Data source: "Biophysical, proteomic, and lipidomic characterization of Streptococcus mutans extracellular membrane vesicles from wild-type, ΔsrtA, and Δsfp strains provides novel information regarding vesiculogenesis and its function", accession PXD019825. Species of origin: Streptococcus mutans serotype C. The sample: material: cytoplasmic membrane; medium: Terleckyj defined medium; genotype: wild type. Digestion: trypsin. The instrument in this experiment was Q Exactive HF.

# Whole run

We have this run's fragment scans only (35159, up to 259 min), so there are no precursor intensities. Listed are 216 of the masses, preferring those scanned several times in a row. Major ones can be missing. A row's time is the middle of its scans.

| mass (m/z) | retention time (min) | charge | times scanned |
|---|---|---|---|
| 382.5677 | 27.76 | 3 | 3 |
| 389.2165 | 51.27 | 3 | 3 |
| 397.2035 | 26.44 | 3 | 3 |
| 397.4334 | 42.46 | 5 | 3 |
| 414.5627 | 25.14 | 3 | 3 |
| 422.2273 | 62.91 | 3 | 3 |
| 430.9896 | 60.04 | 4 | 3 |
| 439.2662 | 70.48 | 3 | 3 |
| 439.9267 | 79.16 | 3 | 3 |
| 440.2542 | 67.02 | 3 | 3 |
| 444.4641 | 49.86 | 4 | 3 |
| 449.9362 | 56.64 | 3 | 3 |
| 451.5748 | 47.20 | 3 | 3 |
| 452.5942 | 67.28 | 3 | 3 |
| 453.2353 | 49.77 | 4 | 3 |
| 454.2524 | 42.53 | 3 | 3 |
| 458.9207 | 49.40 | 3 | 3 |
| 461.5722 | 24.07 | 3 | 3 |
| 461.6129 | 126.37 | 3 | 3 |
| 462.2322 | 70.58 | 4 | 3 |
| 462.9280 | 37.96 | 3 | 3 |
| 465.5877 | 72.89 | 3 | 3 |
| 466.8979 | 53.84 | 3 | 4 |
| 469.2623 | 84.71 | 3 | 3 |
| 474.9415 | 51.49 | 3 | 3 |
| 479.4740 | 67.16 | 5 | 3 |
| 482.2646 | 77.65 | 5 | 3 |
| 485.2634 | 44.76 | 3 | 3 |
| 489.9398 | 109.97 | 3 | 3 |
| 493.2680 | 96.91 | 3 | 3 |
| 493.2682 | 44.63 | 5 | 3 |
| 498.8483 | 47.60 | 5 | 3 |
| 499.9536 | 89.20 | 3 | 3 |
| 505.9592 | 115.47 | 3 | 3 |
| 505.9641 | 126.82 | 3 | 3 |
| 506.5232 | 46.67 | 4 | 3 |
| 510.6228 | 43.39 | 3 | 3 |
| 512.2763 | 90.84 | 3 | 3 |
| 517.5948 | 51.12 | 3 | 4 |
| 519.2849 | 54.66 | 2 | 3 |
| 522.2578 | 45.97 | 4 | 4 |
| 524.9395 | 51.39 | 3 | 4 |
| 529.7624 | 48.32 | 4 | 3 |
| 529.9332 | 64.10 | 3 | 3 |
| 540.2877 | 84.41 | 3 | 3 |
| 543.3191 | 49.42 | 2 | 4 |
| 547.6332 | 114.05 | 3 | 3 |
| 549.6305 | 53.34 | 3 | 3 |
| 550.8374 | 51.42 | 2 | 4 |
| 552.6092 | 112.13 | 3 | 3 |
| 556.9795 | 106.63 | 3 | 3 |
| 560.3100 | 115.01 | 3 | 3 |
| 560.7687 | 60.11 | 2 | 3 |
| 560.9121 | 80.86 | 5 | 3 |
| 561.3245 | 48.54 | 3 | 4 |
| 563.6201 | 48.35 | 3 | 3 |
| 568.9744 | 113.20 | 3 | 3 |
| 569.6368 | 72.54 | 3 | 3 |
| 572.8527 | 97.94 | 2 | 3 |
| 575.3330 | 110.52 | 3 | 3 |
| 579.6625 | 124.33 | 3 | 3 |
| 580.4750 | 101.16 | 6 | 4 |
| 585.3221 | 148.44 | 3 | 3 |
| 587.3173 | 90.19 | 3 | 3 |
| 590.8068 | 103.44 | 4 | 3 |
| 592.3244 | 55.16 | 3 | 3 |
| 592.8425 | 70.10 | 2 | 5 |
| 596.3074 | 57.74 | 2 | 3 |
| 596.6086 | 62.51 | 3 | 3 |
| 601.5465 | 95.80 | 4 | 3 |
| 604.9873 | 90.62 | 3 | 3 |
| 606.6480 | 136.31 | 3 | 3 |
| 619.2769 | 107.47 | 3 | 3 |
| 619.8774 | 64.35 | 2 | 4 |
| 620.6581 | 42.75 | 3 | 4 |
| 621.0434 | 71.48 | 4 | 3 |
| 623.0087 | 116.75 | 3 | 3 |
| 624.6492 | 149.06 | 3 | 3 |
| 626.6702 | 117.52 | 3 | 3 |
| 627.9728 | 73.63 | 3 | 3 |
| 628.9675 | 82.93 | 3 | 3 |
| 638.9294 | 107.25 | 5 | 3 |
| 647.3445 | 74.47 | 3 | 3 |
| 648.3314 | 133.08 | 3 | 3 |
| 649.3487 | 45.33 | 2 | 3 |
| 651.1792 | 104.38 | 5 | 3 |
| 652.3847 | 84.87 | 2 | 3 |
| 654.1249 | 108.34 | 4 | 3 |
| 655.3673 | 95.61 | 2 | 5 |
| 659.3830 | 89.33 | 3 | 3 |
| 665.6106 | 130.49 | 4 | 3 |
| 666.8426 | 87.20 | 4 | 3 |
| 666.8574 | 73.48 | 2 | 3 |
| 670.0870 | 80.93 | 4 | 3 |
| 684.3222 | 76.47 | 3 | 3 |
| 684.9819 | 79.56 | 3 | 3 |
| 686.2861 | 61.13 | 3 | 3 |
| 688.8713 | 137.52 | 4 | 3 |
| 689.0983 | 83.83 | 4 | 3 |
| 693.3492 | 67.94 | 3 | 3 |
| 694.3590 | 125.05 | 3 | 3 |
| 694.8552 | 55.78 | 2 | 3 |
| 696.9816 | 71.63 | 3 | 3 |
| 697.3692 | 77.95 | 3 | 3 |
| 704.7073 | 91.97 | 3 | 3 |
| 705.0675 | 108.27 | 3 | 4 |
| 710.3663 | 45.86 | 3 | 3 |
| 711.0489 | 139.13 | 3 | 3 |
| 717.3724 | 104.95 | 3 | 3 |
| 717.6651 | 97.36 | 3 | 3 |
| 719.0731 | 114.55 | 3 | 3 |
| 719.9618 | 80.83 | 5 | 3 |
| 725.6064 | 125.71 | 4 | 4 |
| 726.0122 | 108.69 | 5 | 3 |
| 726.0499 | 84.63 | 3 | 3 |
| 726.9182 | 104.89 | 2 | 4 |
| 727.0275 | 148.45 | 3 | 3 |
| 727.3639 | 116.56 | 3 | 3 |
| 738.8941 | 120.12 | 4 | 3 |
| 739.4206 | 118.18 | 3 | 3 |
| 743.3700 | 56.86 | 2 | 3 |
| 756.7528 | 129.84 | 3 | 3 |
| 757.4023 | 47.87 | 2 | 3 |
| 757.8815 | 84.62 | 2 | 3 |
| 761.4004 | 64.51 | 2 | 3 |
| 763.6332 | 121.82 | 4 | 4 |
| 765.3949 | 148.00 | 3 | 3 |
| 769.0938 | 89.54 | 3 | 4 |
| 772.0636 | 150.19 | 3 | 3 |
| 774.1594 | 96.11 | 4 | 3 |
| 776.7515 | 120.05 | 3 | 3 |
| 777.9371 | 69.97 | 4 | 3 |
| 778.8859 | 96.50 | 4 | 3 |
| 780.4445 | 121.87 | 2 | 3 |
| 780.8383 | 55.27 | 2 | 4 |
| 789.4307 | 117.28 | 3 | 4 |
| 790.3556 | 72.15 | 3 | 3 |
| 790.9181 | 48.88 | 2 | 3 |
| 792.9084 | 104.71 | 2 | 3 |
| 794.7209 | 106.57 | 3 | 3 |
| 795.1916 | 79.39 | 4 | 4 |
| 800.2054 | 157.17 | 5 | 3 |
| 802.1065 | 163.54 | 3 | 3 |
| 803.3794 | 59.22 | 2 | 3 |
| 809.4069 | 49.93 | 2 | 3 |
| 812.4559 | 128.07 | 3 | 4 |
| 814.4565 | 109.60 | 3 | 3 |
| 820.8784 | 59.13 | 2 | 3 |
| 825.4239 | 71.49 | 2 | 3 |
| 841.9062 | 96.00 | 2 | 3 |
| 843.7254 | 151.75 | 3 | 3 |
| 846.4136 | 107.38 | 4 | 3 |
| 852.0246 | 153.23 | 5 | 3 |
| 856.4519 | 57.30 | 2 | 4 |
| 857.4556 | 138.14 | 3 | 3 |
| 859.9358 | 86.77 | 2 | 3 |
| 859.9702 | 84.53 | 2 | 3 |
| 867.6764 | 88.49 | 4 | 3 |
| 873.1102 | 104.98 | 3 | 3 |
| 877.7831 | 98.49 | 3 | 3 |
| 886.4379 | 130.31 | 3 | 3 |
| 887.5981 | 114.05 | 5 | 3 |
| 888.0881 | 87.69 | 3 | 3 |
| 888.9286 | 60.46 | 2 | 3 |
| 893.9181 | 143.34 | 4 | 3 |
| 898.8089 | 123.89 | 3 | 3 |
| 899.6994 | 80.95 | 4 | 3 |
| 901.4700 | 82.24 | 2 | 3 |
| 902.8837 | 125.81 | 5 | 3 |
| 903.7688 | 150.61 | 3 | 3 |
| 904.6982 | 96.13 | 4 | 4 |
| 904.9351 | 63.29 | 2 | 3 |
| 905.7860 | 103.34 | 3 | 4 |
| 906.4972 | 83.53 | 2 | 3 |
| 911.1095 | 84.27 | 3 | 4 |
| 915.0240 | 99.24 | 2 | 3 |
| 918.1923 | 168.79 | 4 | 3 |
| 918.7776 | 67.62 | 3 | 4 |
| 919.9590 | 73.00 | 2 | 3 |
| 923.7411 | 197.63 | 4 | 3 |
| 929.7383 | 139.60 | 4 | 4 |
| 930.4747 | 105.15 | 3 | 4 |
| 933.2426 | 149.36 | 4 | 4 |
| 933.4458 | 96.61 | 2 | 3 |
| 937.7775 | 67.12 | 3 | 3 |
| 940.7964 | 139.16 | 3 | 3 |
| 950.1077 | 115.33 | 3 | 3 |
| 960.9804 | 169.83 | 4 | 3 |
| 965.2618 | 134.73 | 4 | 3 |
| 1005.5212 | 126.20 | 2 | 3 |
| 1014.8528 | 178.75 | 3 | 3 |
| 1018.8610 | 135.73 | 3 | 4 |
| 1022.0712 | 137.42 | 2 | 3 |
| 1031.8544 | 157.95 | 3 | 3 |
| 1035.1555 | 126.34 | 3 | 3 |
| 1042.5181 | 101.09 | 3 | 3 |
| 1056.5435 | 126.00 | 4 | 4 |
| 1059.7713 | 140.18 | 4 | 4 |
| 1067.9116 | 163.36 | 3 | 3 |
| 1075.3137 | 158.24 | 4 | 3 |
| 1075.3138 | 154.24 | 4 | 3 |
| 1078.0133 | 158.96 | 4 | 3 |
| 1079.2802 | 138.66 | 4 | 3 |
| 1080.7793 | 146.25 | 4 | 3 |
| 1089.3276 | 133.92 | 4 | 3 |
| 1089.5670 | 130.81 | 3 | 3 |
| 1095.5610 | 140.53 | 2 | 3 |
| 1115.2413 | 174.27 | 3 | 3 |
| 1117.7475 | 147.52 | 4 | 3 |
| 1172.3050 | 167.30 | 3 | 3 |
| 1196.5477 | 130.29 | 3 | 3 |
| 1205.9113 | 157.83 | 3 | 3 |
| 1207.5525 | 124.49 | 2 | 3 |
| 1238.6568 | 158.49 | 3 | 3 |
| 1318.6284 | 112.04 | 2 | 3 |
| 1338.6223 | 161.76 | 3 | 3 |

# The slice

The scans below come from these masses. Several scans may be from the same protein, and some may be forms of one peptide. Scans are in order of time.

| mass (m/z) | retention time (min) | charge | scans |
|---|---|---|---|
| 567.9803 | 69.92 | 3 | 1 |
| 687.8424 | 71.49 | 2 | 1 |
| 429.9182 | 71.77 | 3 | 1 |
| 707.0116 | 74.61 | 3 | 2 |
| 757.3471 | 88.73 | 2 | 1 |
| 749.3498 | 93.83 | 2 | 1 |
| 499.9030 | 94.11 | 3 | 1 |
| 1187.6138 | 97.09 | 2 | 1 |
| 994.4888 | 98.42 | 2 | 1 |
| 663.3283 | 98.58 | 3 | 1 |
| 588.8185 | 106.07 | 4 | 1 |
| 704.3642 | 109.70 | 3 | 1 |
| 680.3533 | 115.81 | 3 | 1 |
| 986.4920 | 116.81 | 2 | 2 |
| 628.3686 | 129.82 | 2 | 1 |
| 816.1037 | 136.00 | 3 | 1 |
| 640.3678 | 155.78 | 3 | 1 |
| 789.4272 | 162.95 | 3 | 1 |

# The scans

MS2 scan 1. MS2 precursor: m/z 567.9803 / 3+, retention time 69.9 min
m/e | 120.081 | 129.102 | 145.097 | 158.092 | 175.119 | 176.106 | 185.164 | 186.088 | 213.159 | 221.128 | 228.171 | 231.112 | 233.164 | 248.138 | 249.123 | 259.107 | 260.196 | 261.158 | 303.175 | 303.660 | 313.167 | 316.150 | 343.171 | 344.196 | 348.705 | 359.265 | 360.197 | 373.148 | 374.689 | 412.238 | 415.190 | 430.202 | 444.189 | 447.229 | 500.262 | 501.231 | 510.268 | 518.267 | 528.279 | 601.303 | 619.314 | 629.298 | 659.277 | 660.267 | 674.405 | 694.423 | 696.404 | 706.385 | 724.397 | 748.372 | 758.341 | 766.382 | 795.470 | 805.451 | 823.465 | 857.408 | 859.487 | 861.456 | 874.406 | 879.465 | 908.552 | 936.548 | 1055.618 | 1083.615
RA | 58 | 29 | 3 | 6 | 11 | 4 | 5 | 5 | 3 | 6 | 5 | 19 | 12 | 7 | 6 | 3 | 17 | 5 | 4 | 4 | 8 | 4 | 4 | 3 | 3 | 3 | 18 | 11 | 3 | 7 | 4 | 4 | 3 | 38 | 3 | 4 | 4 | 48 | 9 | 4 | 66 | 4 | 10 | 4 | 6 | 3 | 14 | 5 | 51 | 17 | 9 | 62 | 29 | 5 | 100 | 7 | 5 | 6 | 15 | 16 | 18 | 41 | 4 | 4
Peptide matches:
1. EERLPVVIFTASGGAR [confident, 99%]
Source protein: Acetyl-coenzyme A carboxylase carboxyl transferase subunit beta (accD, Q8DSP0)
Peak annotations:
ion	m/z
Imm-F	120.08
y1-17	158.09
y1	175.12
internal-VI-28	185.16
internal-GGA	186.09
internal-VI	213.16
internal-FT-28	221.13
internal-FT-18	231.11
internal-IF-28	233.16
internal-FT	249.12
internal-IF	261.16
y3	303.18
b5(2+)	313.17
y4-17	343.17
y4	360.20
y8-18(2+)	374.69
b7(2+)	412.24
b3	415.19
y5-17	430.20
y5	447.23
b4-18	510.27
y6	518.27
b4	528.28
y7-18	601.30
y7	619.31
a6	696.40
b6-18	706.39
b6	724.40
y8-18	748.37
y8	766.38
a7	795.47
b7-18	805.45
b7	823.47
y9-18	861.46
y9	879.47
a8	908.55
b8	936.55
a9	1055.62
b9	1083.62

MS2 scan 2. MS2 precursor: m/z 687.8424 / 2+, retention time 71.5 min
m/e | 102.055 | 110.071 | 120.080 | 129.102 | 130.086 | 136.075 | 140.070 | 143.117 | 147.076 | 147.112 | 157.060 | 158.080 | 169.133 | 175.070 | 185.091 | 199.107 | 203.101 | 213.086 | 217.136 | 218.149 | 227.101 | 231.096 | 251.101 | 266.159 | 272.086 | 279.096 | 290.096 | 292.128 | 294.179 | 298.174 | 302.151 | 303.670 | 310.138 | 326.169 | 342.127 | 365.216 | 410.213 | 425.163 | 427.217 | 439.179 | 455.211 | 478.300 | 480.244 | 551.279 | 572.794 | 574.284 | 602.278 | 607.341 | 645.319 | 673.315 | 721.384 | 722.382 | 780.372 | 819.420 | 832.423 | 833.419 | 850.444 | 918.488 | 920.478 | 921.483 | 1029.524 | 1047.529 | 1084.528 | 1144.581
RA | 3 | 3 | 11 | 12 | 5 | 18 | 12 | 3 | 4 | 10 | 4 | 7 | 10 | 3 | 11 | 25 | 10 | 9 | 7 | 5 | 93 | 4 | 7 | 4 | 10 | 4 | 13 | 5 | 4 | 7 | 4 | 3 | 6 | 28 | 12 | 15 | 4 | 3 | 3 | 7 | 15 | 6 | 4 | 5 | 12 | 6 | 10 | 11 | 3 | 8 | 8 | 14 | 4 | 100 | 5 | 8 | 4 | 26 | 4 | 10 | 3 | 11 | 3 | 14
Peptide matches:
1. ETPEVPDELFAK [confident, 99%]
Source protein: Acetyl-coenzyme A carboxylase carboxyl transferase subunit beta (accD, Q8DSP0)
Peak annotations:
ion	m/z
a1	102.06
Imm-F	120.08
y1-18	129.10
y1-17	130.09
y1	147.11
internal-TP	199.11
a2	203.10
b2-18	213.09
y2	218.15
internal-PE	227.10
b2	231.10
b3-18	310.14
internal-PEV	326.17
internal-PDE	342.13
y3	365.22
y7(2+)	410.21
internal-TPEV	427.22
b4-18	439.18
internal-PDEL	455.21
y4	478.30
y10(2+)	572.79
internal-PDELF	602.28
y5	607.34
internal-PDELFA	673.32
y7	819.42
y8	918.49
y9-18	1029.52
y9	1047.53
y10	1144.58
Probable co-eluting peptide: SSDYAQGIADAFK/2 at m/z 686.82, with b2 175.07, b3 290.10, y2 294.18, y4 480.24, y5 551.28, y7 721.38, y9 920.48

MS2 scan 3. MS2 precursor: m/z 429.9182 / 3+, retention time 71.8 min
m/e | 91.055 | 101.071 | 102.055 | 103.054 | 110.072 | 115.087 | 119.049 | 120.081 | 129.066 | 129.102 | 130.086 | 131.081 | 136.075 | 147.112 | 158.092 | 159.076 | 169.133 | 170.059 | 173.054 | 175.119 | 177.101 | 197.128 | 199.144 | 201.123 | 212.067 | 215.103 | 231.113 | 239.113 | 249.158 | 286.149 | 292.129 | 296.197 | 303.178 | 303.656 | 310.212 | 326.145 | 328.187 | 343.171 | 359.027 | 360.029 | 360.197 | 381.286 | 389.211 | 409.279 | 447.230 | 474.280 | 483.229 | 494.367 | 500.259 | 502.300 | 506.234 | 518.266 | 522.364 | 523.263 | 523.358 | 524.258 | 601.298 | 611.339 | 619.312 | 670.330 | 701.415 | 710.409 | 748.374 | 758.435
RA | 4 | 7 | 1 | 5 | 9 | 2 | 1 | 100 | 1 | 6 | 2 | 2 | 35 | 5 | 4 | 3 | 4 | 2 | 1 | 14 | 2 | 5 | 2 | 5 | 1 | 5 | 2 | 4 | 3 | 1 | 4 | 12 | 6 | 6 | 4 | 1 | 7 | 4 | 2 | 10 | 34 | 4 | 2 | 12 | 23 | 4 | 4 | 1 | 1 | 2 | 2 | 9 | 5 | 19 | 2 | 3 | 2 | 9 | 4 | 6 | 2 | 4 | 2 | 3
Against scan 1, the neutral mass is about 414.19 Da lighter. The peaks in common include scan 1's y1, y3, y4, y5, y6 and y7. Moved by the same mass: that scan's b6 to 310.21 (b3 here), b7 to 409.28 (b4 here), b8 to 522.36 (b5 here).
Peptide matches:
1. LPVVIFTASGGAR [confident, 99%]
Source protein: Acetyl-coenzyme A carboxylase carboxyl transferase subunit beta (accD, Q8DSP0)
Peak annotations:
ion	m/z
internal-GA-28	101.07
Imm-F	120.08
internal-GA	129.07
internal-AS-28	131.08
y1-17	158.09
internal-AS	159.08
internal-PV-28	169.13
y1	175.12
internal-PV	197.13
internal-VV	199.14
y3-17	286.15
internal-PVV	296.20
y3	303.18
b3	310.21
y4-17	343.17
y4	360.20
a4	381.29
b4	409.28
y5	447.23
a5	494.37
y6-18	500.26
y6	518.27
b5	522.36
y7-18	601.30
y7	619.31
y8-18	748.37

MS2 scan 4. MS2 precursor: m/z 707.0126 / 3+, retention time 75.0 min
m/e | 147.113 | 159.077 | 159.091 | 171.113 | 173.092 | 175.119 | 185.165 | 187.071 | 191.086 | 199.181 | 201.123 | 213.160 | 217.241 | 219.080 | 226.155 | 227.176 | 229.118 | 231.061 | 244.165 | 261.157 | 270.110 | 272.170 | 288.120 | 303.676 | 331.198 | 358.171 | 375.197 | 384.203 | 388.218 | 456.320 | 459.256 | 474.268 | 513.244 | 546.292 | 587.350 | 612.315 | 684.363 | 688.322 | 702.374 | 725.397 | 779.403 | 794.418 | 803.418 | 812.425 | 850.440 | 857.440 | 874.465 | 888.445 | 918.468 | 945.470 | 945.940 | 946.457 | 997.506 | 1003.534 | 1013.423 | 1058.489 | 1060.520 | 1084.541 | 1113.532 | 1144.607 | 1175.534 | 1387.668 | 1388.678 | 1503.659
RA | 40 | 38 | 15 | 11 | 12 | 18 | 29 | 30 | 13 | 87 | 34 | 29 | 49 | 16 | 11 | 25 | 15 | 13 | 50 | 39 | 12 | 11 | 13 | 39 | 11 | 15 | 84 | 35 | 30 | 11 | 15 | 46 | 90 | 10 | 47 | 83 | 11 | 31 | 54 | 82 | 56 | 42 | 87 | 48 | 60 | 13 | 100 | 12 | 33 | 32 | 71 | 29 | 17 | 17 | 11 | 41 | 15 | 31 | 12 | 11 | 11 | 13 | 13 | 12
Peptide matches: not identified

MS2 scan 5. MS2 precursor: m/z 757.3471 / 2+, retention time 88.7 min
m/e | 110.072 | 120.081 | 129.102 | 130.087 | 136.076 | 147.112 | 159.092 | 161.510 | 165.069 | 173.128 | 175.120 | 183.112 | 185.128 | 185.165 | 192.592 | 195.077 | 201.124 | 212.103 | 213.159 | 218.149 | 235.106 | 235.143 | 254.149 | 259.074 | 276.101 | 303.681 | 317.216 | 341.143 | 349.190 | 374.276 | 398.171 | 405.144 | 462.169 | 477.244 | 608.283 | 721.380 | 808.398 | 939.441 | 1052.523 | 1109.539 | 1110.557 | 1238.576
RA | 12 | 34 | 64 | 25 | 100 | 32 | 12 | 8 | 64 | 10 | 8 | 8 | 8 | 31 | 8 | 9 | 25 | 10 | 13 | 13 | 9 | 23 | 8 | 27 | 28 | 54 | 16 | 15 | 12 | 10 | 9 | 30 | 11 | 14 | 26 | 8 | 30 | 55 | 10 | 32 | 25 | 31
Peptide matches:
1. M(ox)QEGIMSLMQMAK [confident, 99%]
Source protein: Acetyl-coenzyme A carboxylase carboxyl transferase subunit beta (accD, Q8DSP0)
Peak annotations:
ion	m/z
y1-18	129.10
y1-17	130.09
y1	147.11
y2-17	201.12
b2-64	212.10
y2	218.15
b2-17	259.07
b2	276.10
b3-64	341.14
y3	349.19
b3	405.14
b4	462.17
y4	477.24
y5	608.28
y6	721.38
y7	808.40
y8	939.44
y9	1052.52
y10	1109.54
y11	1238.58

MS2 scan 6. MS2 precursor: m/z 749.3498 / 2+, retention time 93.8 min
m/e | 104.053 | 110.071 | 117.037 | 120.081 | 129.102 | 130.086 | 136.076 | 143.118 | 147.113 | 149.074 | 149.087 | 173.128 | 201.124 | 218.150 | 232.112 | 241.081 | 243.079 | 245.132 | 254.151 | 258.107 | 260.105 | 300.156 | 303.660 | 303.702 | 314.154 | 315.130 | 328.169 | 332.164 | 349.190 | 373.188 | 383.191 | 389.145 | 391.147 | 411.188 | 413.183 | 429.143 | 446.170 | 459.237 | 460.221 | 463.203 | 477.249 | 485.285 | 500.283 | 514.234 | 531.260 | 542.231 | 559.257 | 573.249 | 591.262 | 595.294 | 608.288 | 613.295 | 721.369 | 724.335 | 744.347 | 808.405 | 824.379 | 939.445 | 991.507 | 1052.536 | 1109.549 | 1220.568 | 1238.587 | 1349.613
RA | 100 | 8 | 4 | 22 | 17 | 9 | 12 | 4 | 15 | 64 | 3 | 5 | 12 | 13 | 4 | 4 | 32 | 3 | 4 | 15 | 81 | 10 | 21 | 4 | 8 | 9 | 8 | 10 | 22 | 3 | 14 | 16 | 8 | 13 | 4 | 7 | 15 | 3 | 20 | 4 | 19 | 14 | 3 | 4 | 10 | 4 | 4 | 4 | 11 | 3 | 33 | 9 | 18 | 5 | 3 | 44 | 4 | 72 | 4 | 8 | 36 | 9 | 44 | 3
Compared with scan 5, this peptide measures about 15.99 Da lighter. The peaks in common include that scan's y4, y5, y6, y7, y8, y9, y10 and y11. Shifted by that mass: scan 5's b2 to 260.11, b3 to 389.15, b4 to 446.17.
Peptide matches:
1. MQEGIMSLMQMAK [confident, 99%]
Source protein: Acetyl-coenzyme A carboxylase carboxyl transferase subunit beta (accD, Q8DSP0)
Peak annotations:
ion	m/z
Imm-M	104.05
y1-18	129.10
y1-17	130.09
y1	147.11
y2-17	201.12
y2	218.15
a2	232.11
b2-17	243.08
internal-IM	245.13
internal-QE	258.11
b2	260.11
internal-EGI	300.16
internal-QEG	315.13
y3-17	332.16
y3	349.19
internal-LMQ	373.19
b3	389.15
internal-MQM	391.15
b4-17	429.14
b4	446.17
y4-18	459.24
y4-17	460.22
internal-MSLM	463.20
y4	477.25
a5	531.26
b5-17	542.23
b5	559.26
y5-17	591.26
y5	608.29
y6	721.37
y7	808.41
y8	939.45
y9	1052.54
y10	1109.55
y11	1238.59
y12-17	1349.61

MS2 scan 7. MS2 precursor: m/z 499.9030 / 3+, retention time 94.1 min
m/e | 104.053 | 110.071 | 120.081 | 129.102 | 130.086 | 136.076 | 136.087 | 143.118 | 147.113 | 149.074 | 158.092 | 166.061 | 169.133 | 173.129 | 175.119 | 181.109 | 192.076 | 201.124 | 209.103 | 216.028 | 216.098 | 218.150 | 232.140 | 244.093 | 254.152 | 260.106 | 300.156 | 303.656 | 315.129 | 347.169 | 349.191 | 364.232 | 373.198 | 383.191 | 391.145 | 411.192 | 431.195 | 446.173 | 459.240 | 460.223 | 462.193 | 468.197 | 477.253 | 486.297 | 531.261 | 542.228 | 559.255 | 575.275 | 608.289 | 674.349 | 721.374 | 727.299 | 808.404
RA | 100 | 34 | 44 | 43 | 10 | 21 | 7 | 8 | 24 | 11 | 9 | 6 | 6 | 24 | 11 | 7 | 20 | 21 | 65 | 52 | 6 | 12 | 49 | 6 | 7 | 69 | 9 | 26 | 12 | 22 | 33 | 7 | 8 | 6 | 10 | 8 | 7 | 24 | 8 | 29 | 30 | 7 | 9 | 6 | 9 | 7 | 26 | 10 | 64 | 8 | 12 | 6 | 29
The same neutral mass as scan 6, in a different charge state and at about the same time. Recurring here: that scan's b5, y1, y2, y3, y4, y5, y6 and y7.
Peptide matches:
1. MQEGIMSLMQMAK [confident, 99%]
Source protein: Acetyl-coenzyme A carboxylase carboxyl transferase subunit beta (accD, Q8DSP0)
Peak annotations:
ion	m/z
Imm-M	104.05
y1-18	129.10
y1-17	130.09
y1	147.11
y2-17	201.12
y2	218.15
b2	260.11
internal-EGI	300.16
internal-QEG	315.13
y3	349.19
internal-MQM	391.15
internal-EGIM	431.20
b4	446.17
y4-18	459.24
y4-17	460.22
y4	477.25
a5	531.26
b5-17	542.23
b5	559.26
y5	608.29
y6	721.37
y7	808.40

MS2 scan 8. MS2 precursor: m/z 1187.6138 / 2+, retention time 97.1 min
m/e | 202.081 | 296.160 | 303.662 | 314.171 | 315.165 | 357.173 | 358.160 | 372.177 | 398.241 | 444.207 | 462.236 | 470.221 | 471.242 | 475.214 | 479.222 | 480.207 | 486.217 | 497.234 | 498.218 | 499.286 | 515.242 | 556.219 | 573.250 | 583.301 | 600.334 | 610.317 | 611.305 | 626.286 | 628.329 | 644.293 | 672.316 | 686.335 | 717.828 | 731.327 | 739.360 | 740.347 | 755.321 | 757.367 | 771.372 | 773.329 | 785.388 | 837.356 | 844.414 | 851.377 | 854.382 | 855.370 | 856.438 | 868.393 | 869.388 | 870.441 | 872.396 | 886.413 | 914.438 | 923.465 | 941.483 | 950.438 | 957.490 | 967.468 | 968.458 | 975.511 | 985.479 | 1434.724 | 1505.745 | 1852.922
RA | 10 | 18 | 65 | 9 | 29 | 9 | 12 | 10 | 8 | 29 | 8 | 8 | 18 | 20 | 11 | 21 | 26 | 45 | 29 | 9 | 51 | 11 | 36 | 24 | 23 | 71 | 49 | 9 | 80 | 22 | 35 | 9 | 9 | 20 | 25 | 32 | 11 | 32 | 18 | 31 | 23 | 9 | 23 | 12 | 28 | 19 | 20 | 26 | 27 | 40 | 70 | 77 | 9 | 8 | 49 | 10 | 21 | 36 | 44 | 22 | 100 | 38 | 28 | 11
Peptide matches:
1. QSVEADINGLRKVLDDLTMTR [possible, 45%]
2. QSVEAIDNGLRKVLDDLTMTR [unlikely, 5%]
These differ by one swap of neighbours.
Peak annotations, taking the likeliest candidate:
ion	m/z
b3	315.17
b4	444.21
b5-18	497.23
b5-17	498.22
b5	515.24
b11-18(2+)	583.30
b18-18(2+)	975.51
Probable co-eluting peptide: HGQSITFVAPNEMGYLQIIEK/2 at m/z 1188.10, with b7 771.37, b8 870.44, b9 941.48, y12 1434.72

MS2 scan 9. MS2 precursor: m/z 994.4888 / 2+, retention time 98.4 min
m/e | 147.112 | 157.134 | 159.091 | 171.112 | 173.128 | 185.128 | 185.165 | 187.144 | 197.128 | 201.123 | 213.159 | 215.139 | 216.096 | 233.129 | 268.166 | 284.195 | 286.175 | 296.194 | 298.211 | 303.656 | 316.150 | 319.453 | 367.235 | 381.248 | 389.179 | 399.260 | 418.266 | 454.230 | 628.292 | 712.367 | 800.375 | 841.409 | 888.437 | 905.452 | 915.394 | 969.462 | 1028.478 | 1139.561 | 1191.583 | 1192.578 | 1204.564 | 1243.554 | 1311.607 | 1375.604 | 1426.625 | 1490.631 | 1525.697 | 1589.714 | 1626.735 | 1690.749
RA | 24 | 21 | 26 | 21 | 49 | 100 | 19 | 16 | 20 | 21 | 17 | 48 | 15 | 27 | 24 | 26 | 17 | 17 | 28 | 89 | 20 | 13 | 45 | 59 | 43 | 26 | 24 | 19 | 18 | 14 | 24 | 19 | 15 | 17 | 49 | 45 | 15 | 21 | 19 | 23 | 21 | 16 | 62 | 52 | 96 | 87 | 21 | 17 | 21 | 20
Peptide matches:
1. LAITVDGDSFQEM(ox)FTGIK [confident, 99%]
Source protein: Acetyl-coenzyme A carboxylase carboxyl transferase subunit beta (accD, Q8DSP0)
Peak annotations:
ion	m/z
y1	147.11
a2	157.13
b2	185.13
internal-AIT-18	268.17
internal-AIT	286.18
b3	298.21
internal-TVD	316.15
b4-18	381.25
b4	399.26
y4	418.27
y6	712.37
y7	841.41
y8	969.46
y10-64	1139.56
y12	1375.60
y13	1490.63
y14	1589.71
y15	1690.75

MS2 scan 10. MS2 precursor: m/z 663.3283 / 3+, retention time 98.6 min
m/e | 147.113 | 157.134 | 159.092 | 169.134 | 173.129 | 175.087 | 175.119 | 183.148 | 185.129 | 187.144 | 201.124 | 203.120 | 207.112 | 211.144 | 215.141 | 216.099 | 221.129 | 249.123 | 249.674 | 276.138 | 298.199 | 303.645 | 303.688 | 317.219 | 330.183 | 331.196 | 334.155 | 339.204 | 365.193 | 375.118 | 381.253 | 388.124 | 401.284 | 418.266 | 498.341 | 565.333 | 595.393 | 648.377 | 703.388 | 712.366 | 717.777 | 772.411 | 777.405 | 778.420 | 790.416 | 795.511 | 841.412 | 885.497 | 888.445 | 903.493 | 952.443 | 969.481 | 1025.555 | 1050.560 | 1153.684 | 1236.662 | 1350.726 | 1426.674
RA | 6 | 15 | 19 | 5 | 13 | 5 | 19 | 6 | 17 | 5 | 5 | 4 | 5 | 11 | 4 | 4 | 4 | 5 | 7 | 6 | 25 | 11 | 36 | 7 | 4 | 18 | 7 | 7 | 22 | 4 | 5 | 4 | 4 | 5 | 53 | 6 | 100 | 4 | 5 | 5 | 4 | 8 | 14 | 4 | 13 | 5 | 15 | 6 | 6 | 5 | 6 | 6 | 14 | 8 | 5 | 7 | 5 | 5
The same neutral mass as scan 9, at another charge and at about the same time. The peaks in common include scan 9's b2, y1, y4, y6, y7 and y8.
Peptide matches:
1. LAITVDGDSFQEM(ox)FTGIK [probable, 90%]
Source protein: Acetyl-coenzyme A carboxylase carboxyl transferase subunit beta (accD, Q8DSP0)
Peak annotations:
ion	m/z
y1	147.11
a2	157.13
b2	185.13
y4-17(2+)	201.12
y3	317.22
b4-18	381.25
y4	418.27
y5	565.33
y6	712.37
y7	841.41
y8-17	952.44
y8	969.48

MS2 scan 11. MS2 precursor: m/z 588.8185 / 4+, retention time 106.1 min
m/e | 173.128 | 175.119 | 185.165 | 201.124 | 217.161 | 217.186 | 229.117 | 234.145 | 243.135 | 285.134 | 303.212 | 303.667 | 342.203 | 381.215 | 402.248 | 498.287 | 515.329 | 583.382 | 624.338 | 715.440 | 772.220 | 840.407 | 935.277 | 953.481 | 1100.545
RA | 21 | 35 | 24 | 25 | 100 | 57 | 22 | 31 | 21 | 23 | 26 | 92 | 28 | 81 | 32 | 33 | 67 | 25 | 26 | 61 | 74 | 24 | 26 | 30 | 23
Peptide matches:
1. IKVELLGQSFHFLTDSGVFSK [probable, 90%]
Source protein: Class I SAM-dependent methyltransferase (IGS65_002645, A0AAX1K3U2)
Peak annotations:
ion	m/z
y2	234.15
y6-18(2+)	303.67
internal-VEL	342.20
y3	381.22
b5	583.38
y6	624.34
y8	840.41
y9	953.48
y10	1100.55

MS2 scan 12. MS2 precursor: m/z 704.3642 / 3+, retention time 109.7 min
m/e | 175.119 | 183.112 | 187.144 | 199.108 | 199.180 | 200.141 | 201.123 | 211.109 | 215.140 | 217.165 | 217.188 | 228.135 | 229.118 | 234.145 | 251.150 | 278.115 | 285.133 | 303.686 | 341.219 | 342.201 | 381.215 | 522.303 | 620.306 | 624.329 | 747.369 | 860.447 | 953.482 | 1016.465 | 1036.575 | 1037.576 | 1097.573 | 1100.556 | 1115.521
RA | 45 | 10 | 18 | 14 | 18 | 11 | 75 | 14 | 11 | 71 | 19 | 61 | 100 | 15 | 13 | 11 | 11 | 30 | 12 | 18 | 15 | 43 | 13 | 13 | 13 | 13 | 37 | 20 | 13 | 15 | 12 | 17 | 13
Relative to scan 11, the neutral mass is about 241.17 Da lighter. The peaks in common include scan 11's y2, y3, y6, y9 and y10. Moved by the same mass: that scan's b5 to 342.20 (b3 here).
Peptide matches:
1. VELLGQSFHFLTDSGVFSK [probable, 90%]
Source protein: Class I SAM-dependent methyltransferase (IGS65_002645, A0AAX1K3U2)
Peak annotations:
ion	m/z
a2	201.12
b2-18	211.11
b2	229.12
y2	234.15
b3	342.20
y3	381.22
y6	624.33
y9	953.48
y10	1100.56

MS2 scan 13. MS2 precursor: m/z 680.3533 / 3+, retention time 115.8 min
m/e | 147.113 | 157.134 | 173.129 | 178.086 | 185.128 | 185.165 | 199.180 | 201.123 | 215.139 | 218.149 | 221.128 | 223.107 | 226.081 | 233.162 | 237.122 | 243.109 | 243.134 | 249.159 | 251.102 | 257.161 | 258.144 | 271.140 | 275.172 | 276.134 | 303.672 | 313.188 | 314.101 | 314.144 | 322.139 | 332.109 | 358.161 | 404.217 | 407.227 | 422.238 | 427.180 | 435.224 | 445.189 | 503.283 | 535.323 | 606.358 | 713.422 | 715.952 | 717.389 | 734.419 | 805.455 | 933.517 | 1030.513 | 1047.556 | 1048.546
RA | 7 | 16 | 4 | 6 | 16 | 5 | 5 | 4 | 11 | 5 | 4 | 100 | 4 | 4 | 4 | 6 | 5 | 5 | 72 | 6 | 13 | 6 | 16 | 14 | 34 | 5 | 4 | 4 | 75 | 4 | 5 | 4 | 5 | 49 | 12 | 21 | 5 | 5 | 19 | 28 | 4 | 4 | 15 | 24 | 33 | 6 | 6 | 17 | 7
Peptide matches:
1. SYAILEDSLNQAQAIFQK [confident, 99%]
Source protein: Farnesyl diphosphate synthase (IGS65_005055, A0AAX1JZF5)
Peak annotations:
ion	m/z
y1	147.11
internal-AI-28	157.13
internal-SL-28	173.13
internal-AI	185.13
internal-SL	201.12
internal-LE-28	215.14
a2	223.11
internal-NQ	243.11
internal-LE	243.13
b2	251.10
y2-18	257.16
y2-17	258.14
internal-AQA	271.14
y2	275.17
internal-FQ	276.13
internal-QAI	313.19
internal-NQA	314.14
b3	322.14
internal-EDS	332.11
internal-LED	358.16
a4	407.23
y3	422.24
b4	435.22
internal-LEDS	445.19
y4	535.32
y5	606.36
y6-17	717.39
y6	734.42
y7	805.46
y8	933.52
y9	1047.56

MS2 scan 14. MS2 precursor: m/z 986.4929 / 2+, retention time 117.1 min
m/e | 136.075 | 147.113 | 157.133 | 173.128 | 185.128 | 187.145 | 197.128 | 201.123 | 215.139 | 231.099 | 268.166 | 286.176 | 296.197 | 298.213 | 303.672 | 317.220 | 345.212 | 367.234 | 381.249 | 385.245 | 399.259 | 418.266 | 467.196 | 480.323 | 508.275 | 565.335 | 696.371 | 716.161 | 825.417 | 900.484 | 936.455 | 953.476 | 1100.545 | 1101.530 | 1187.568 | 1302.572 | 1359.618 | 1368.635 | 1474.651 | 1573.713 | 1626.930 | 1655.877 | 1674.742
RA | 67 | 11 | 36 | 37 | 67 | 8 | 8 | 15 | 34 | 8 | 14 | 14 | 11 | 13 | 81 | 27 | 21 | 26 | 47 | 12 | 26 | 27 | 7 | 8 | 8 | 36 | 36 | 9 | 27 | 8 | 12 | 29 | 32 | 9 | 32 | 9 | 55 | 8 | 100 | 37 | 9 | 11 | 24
Against scan 9, this peptide measures about 15.99 Da lighter. Shared peaks include scan 9's b2, b3, b4, y1 and y4. Moved by the same mass: that scan's y6 to 696.37, y7 to 825.42, y8 to 953.48, y12 to 1359.62, y13 to 1474.65.
Peptide matches:
1. LAITVDGDSFQEMFTGIK [confident, 99%]
Source protein: Acetyl-coenzyme A carboxylase carboxyl transferase subunit beta (accD, Q8DSP0)
Peak annotations:
ion	m/z
y1	147.11
a2	157.13
internal-TV-28	173.13
b2	185.13
internal-IT-28	187.15
internal-IT-18	197.13
internal-TV	201.12
internal-IT	215.14
internal-AIT-18	268.17
internal-AIT	286.18
b3	298.21
y3	317.22
b4-18	381.25
internal-AITV	385.25
b4	399.26
y4	418.27
b5-18	480.32
y5	565.34
y6	696.37
y7	825.42
y8-17	936.46
y8	953.48
y9	1100.55
y10	1187.57
y12	1359.62
y13	1474.65
y14	1573.71
y15	1674.74

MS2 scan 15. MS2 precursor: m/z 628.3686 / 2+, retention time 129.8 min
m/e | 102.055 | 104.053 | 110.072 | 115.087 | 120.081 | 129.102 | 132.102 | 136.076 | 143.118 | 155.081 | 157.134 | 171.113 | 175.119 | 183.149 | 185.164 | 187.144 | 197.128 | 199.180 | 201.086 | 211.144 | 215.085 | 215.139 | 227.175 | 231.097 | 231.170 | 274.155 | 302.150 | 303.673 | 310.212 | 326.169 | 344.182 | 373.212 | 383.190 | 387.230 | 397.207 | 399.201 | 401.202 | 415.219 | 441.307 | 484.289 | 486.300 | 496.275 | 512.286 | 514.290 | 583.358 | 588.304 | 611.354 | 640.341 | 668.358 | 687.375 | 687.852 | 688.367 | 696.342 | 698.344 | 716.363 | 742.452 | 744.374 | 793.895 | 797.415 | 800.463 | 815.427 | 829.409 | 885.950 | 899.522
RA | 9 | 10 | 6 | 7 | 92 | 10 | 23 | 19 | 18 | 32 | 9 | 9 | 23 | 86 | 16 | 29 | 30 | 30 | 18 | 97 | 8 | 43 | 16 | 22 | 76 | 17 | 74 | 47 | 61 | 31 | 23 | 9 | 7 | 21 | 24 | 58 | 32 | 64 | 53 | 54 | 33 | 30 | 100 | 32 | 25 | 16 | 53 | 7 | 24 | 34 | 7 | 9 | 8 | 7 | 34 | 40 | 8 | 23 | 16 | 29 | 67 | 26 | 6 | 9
Peptide matches: unidentified

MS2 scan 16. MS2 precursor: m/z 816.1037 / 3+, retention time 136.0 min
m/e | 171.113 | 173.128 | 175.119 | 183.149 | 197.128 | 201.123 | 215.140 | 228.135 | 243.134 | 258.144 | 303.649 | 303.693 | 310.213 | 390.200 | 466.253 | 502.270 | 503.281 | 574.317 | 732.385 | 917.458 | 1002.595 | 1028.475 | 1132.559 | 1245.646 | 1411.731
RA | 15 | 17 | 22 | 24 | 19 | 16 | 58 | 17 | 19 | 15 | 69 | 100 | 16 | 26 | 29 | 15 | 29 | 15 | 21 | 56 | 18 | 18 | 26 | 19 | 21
Peptide matches:
1. EIEPIVSALTFLSQGQSAALNEK picked at isotope +1 [probable, 90%]
Source protein: histidine kinase (IGS65_002550, A0AAX1K4J7)
Peak annotations:
ion	m/z
internal-LS-28	173.13
internal-LS	201.12
a2	215.14
internal-LN	228.14
b2	243.13
y2-18	258.14
internal-PIV	310.21
y3	390.20
y4	503.28
y5	574.32
y7	732.39
y9	917.46
y11	1132.56
y12	1245.65

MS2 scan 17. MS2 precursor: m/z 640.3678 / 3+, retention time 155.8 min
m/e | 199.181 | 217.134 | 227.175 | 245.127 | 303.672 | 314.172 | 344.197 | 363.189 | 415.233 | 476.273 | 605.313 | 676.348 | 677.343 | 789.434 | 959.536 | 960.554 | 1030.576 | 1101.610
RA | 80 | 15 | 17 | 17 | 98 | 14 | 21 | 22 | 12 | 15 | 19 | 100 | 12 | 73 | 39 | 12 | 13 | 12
Peptide matches:
1. LLTFPFVAAGIIAELSEK [confident, 99%]
Source protein: Farnesyl diphosphate synthase (IGS65_005055, A0AAX1JZF5)
Peak annotations:
ion	m/z
a2	199.18
internal-FP-28	217.13
b2	227.18
internal-FP	245.13
internal-IAE	314.17
internal-PFV	344.20
y3	363.19
internal-PFVA	415.23
y4	476.27
y5	605.31
y6	676.35
y7	789.43
y9	959.54
b9	960.55
y10	1030.58
y11	1101.61

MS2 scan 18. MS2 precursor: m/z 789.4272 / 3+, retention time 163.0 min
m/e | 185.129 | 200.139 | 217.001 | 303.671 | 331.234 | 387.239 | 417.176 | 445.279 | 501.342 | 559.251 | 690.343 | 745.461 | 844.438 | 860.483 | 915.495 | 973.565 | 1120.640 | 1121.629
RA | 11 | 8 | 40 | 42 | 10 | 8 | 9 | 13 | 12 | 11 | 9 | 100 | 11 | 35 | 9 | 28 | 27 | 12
Peptide matches:
1. FGEATAILAGDSLFLDPFGLLAK [probable, 90%]
Source protein: Farnesyl diphosphate synthase (IGS65_005055, A0AAX1JZF5)
Peak annotations:
ion	m/z
internal-AI	185.13
y2-18	200.14
y3	331.23
internal-DPFG	417.18
y5	501.34
b6-18	559.25
b7	690.34
y7	745.46
y8	860.48
y9	973.57
y10	1120.64

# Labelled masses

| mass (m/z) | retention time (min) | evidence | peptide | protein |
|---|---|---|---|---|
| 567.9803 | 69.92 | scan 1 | EERLPVVIFTASGGAR | accD |
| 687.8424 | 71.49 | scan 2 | ETPEVPDELFAK | accD |
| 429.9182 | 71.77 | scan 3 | LPVVIFTASGGAR | accD |
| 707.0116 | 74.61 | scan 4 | unknown | - |
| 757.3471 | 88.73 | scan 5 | M(ox)QEGIMSLMQMAK | accD |
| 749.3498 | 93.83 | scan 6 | MQEGIMSLMQMAK | accD |
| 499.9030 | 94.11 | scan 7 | MQEGIMSLMQMAK | accD |
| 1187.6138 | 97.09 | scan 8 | QSVEADINGLRKVLDDLTMTR (only a guess) | - |
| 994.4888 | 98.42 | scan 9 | LAITVDGDSFQEM(ox)FTGIK | accD |
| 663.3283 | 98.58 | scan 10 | LAITVDGDSFQEM(ox)FTGIK | accD |
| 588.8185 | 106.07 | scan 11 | IKVELLGQSFHFLTDSGVFSK | Class I SAM-dependent methyltransferase (A0AAX1K3U2) |
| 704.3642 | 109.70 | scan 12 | VELLGQSFHFLTDSGVFSK | Class I SAM-dependent methyltransferase (A0AAX1K3U2) |
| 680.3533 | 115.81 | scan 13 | SYAILEDSLNQAQAIFQK | Farnesyl diphosphate synthase (A0AAX1JZF5) |
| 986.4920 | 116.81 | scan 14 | LAITVDGDSFQEMFTGIK | accD |
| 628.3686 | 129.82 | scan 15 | unknown | - |
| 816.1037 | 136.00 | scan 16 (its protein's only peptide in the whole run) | EIEPIVSALTFLSQGQSAALNEK picked at isotope +1 | histidine kinase (A0AAX1K4J7) (rests on one peptide) |
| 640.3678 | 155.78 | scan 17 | LLTFPFVAAGIIAELSEK | Farnesyl diphosphate synthase (A0AAX1JZF5) |
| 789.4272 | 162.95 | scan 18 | FGEATAILAGDSLFLDPFGLLAK | Farnesyl diphosphate synthase (A0AAX1JZF5) |

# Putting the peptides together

- Scans 1, 2, 3, 5, 6, 7, 9, 10 and 14: 5 peptides of Acetyl-coenzyme A carboxylase carboxyl transferase subunit beta (accD, Q8DSP0). These scans cover residues 26-37, 71-88 and 158-186 of its 288 residues.
- Scans 11 and 12: 2 peptides of Class I SAM-dependent methyltransferase (IGS65_002645, A0AAX1K3U2). These scans cover residues 19-39 of its 198 residues.
- Scans 13, 17 and 18: 3 peptides of Farnesyl diphosphate synthase (IGS65_005055, A0AAX1JZF5). These scans cover residues 99-121, 176-193 and 249-266 of its 289 residues.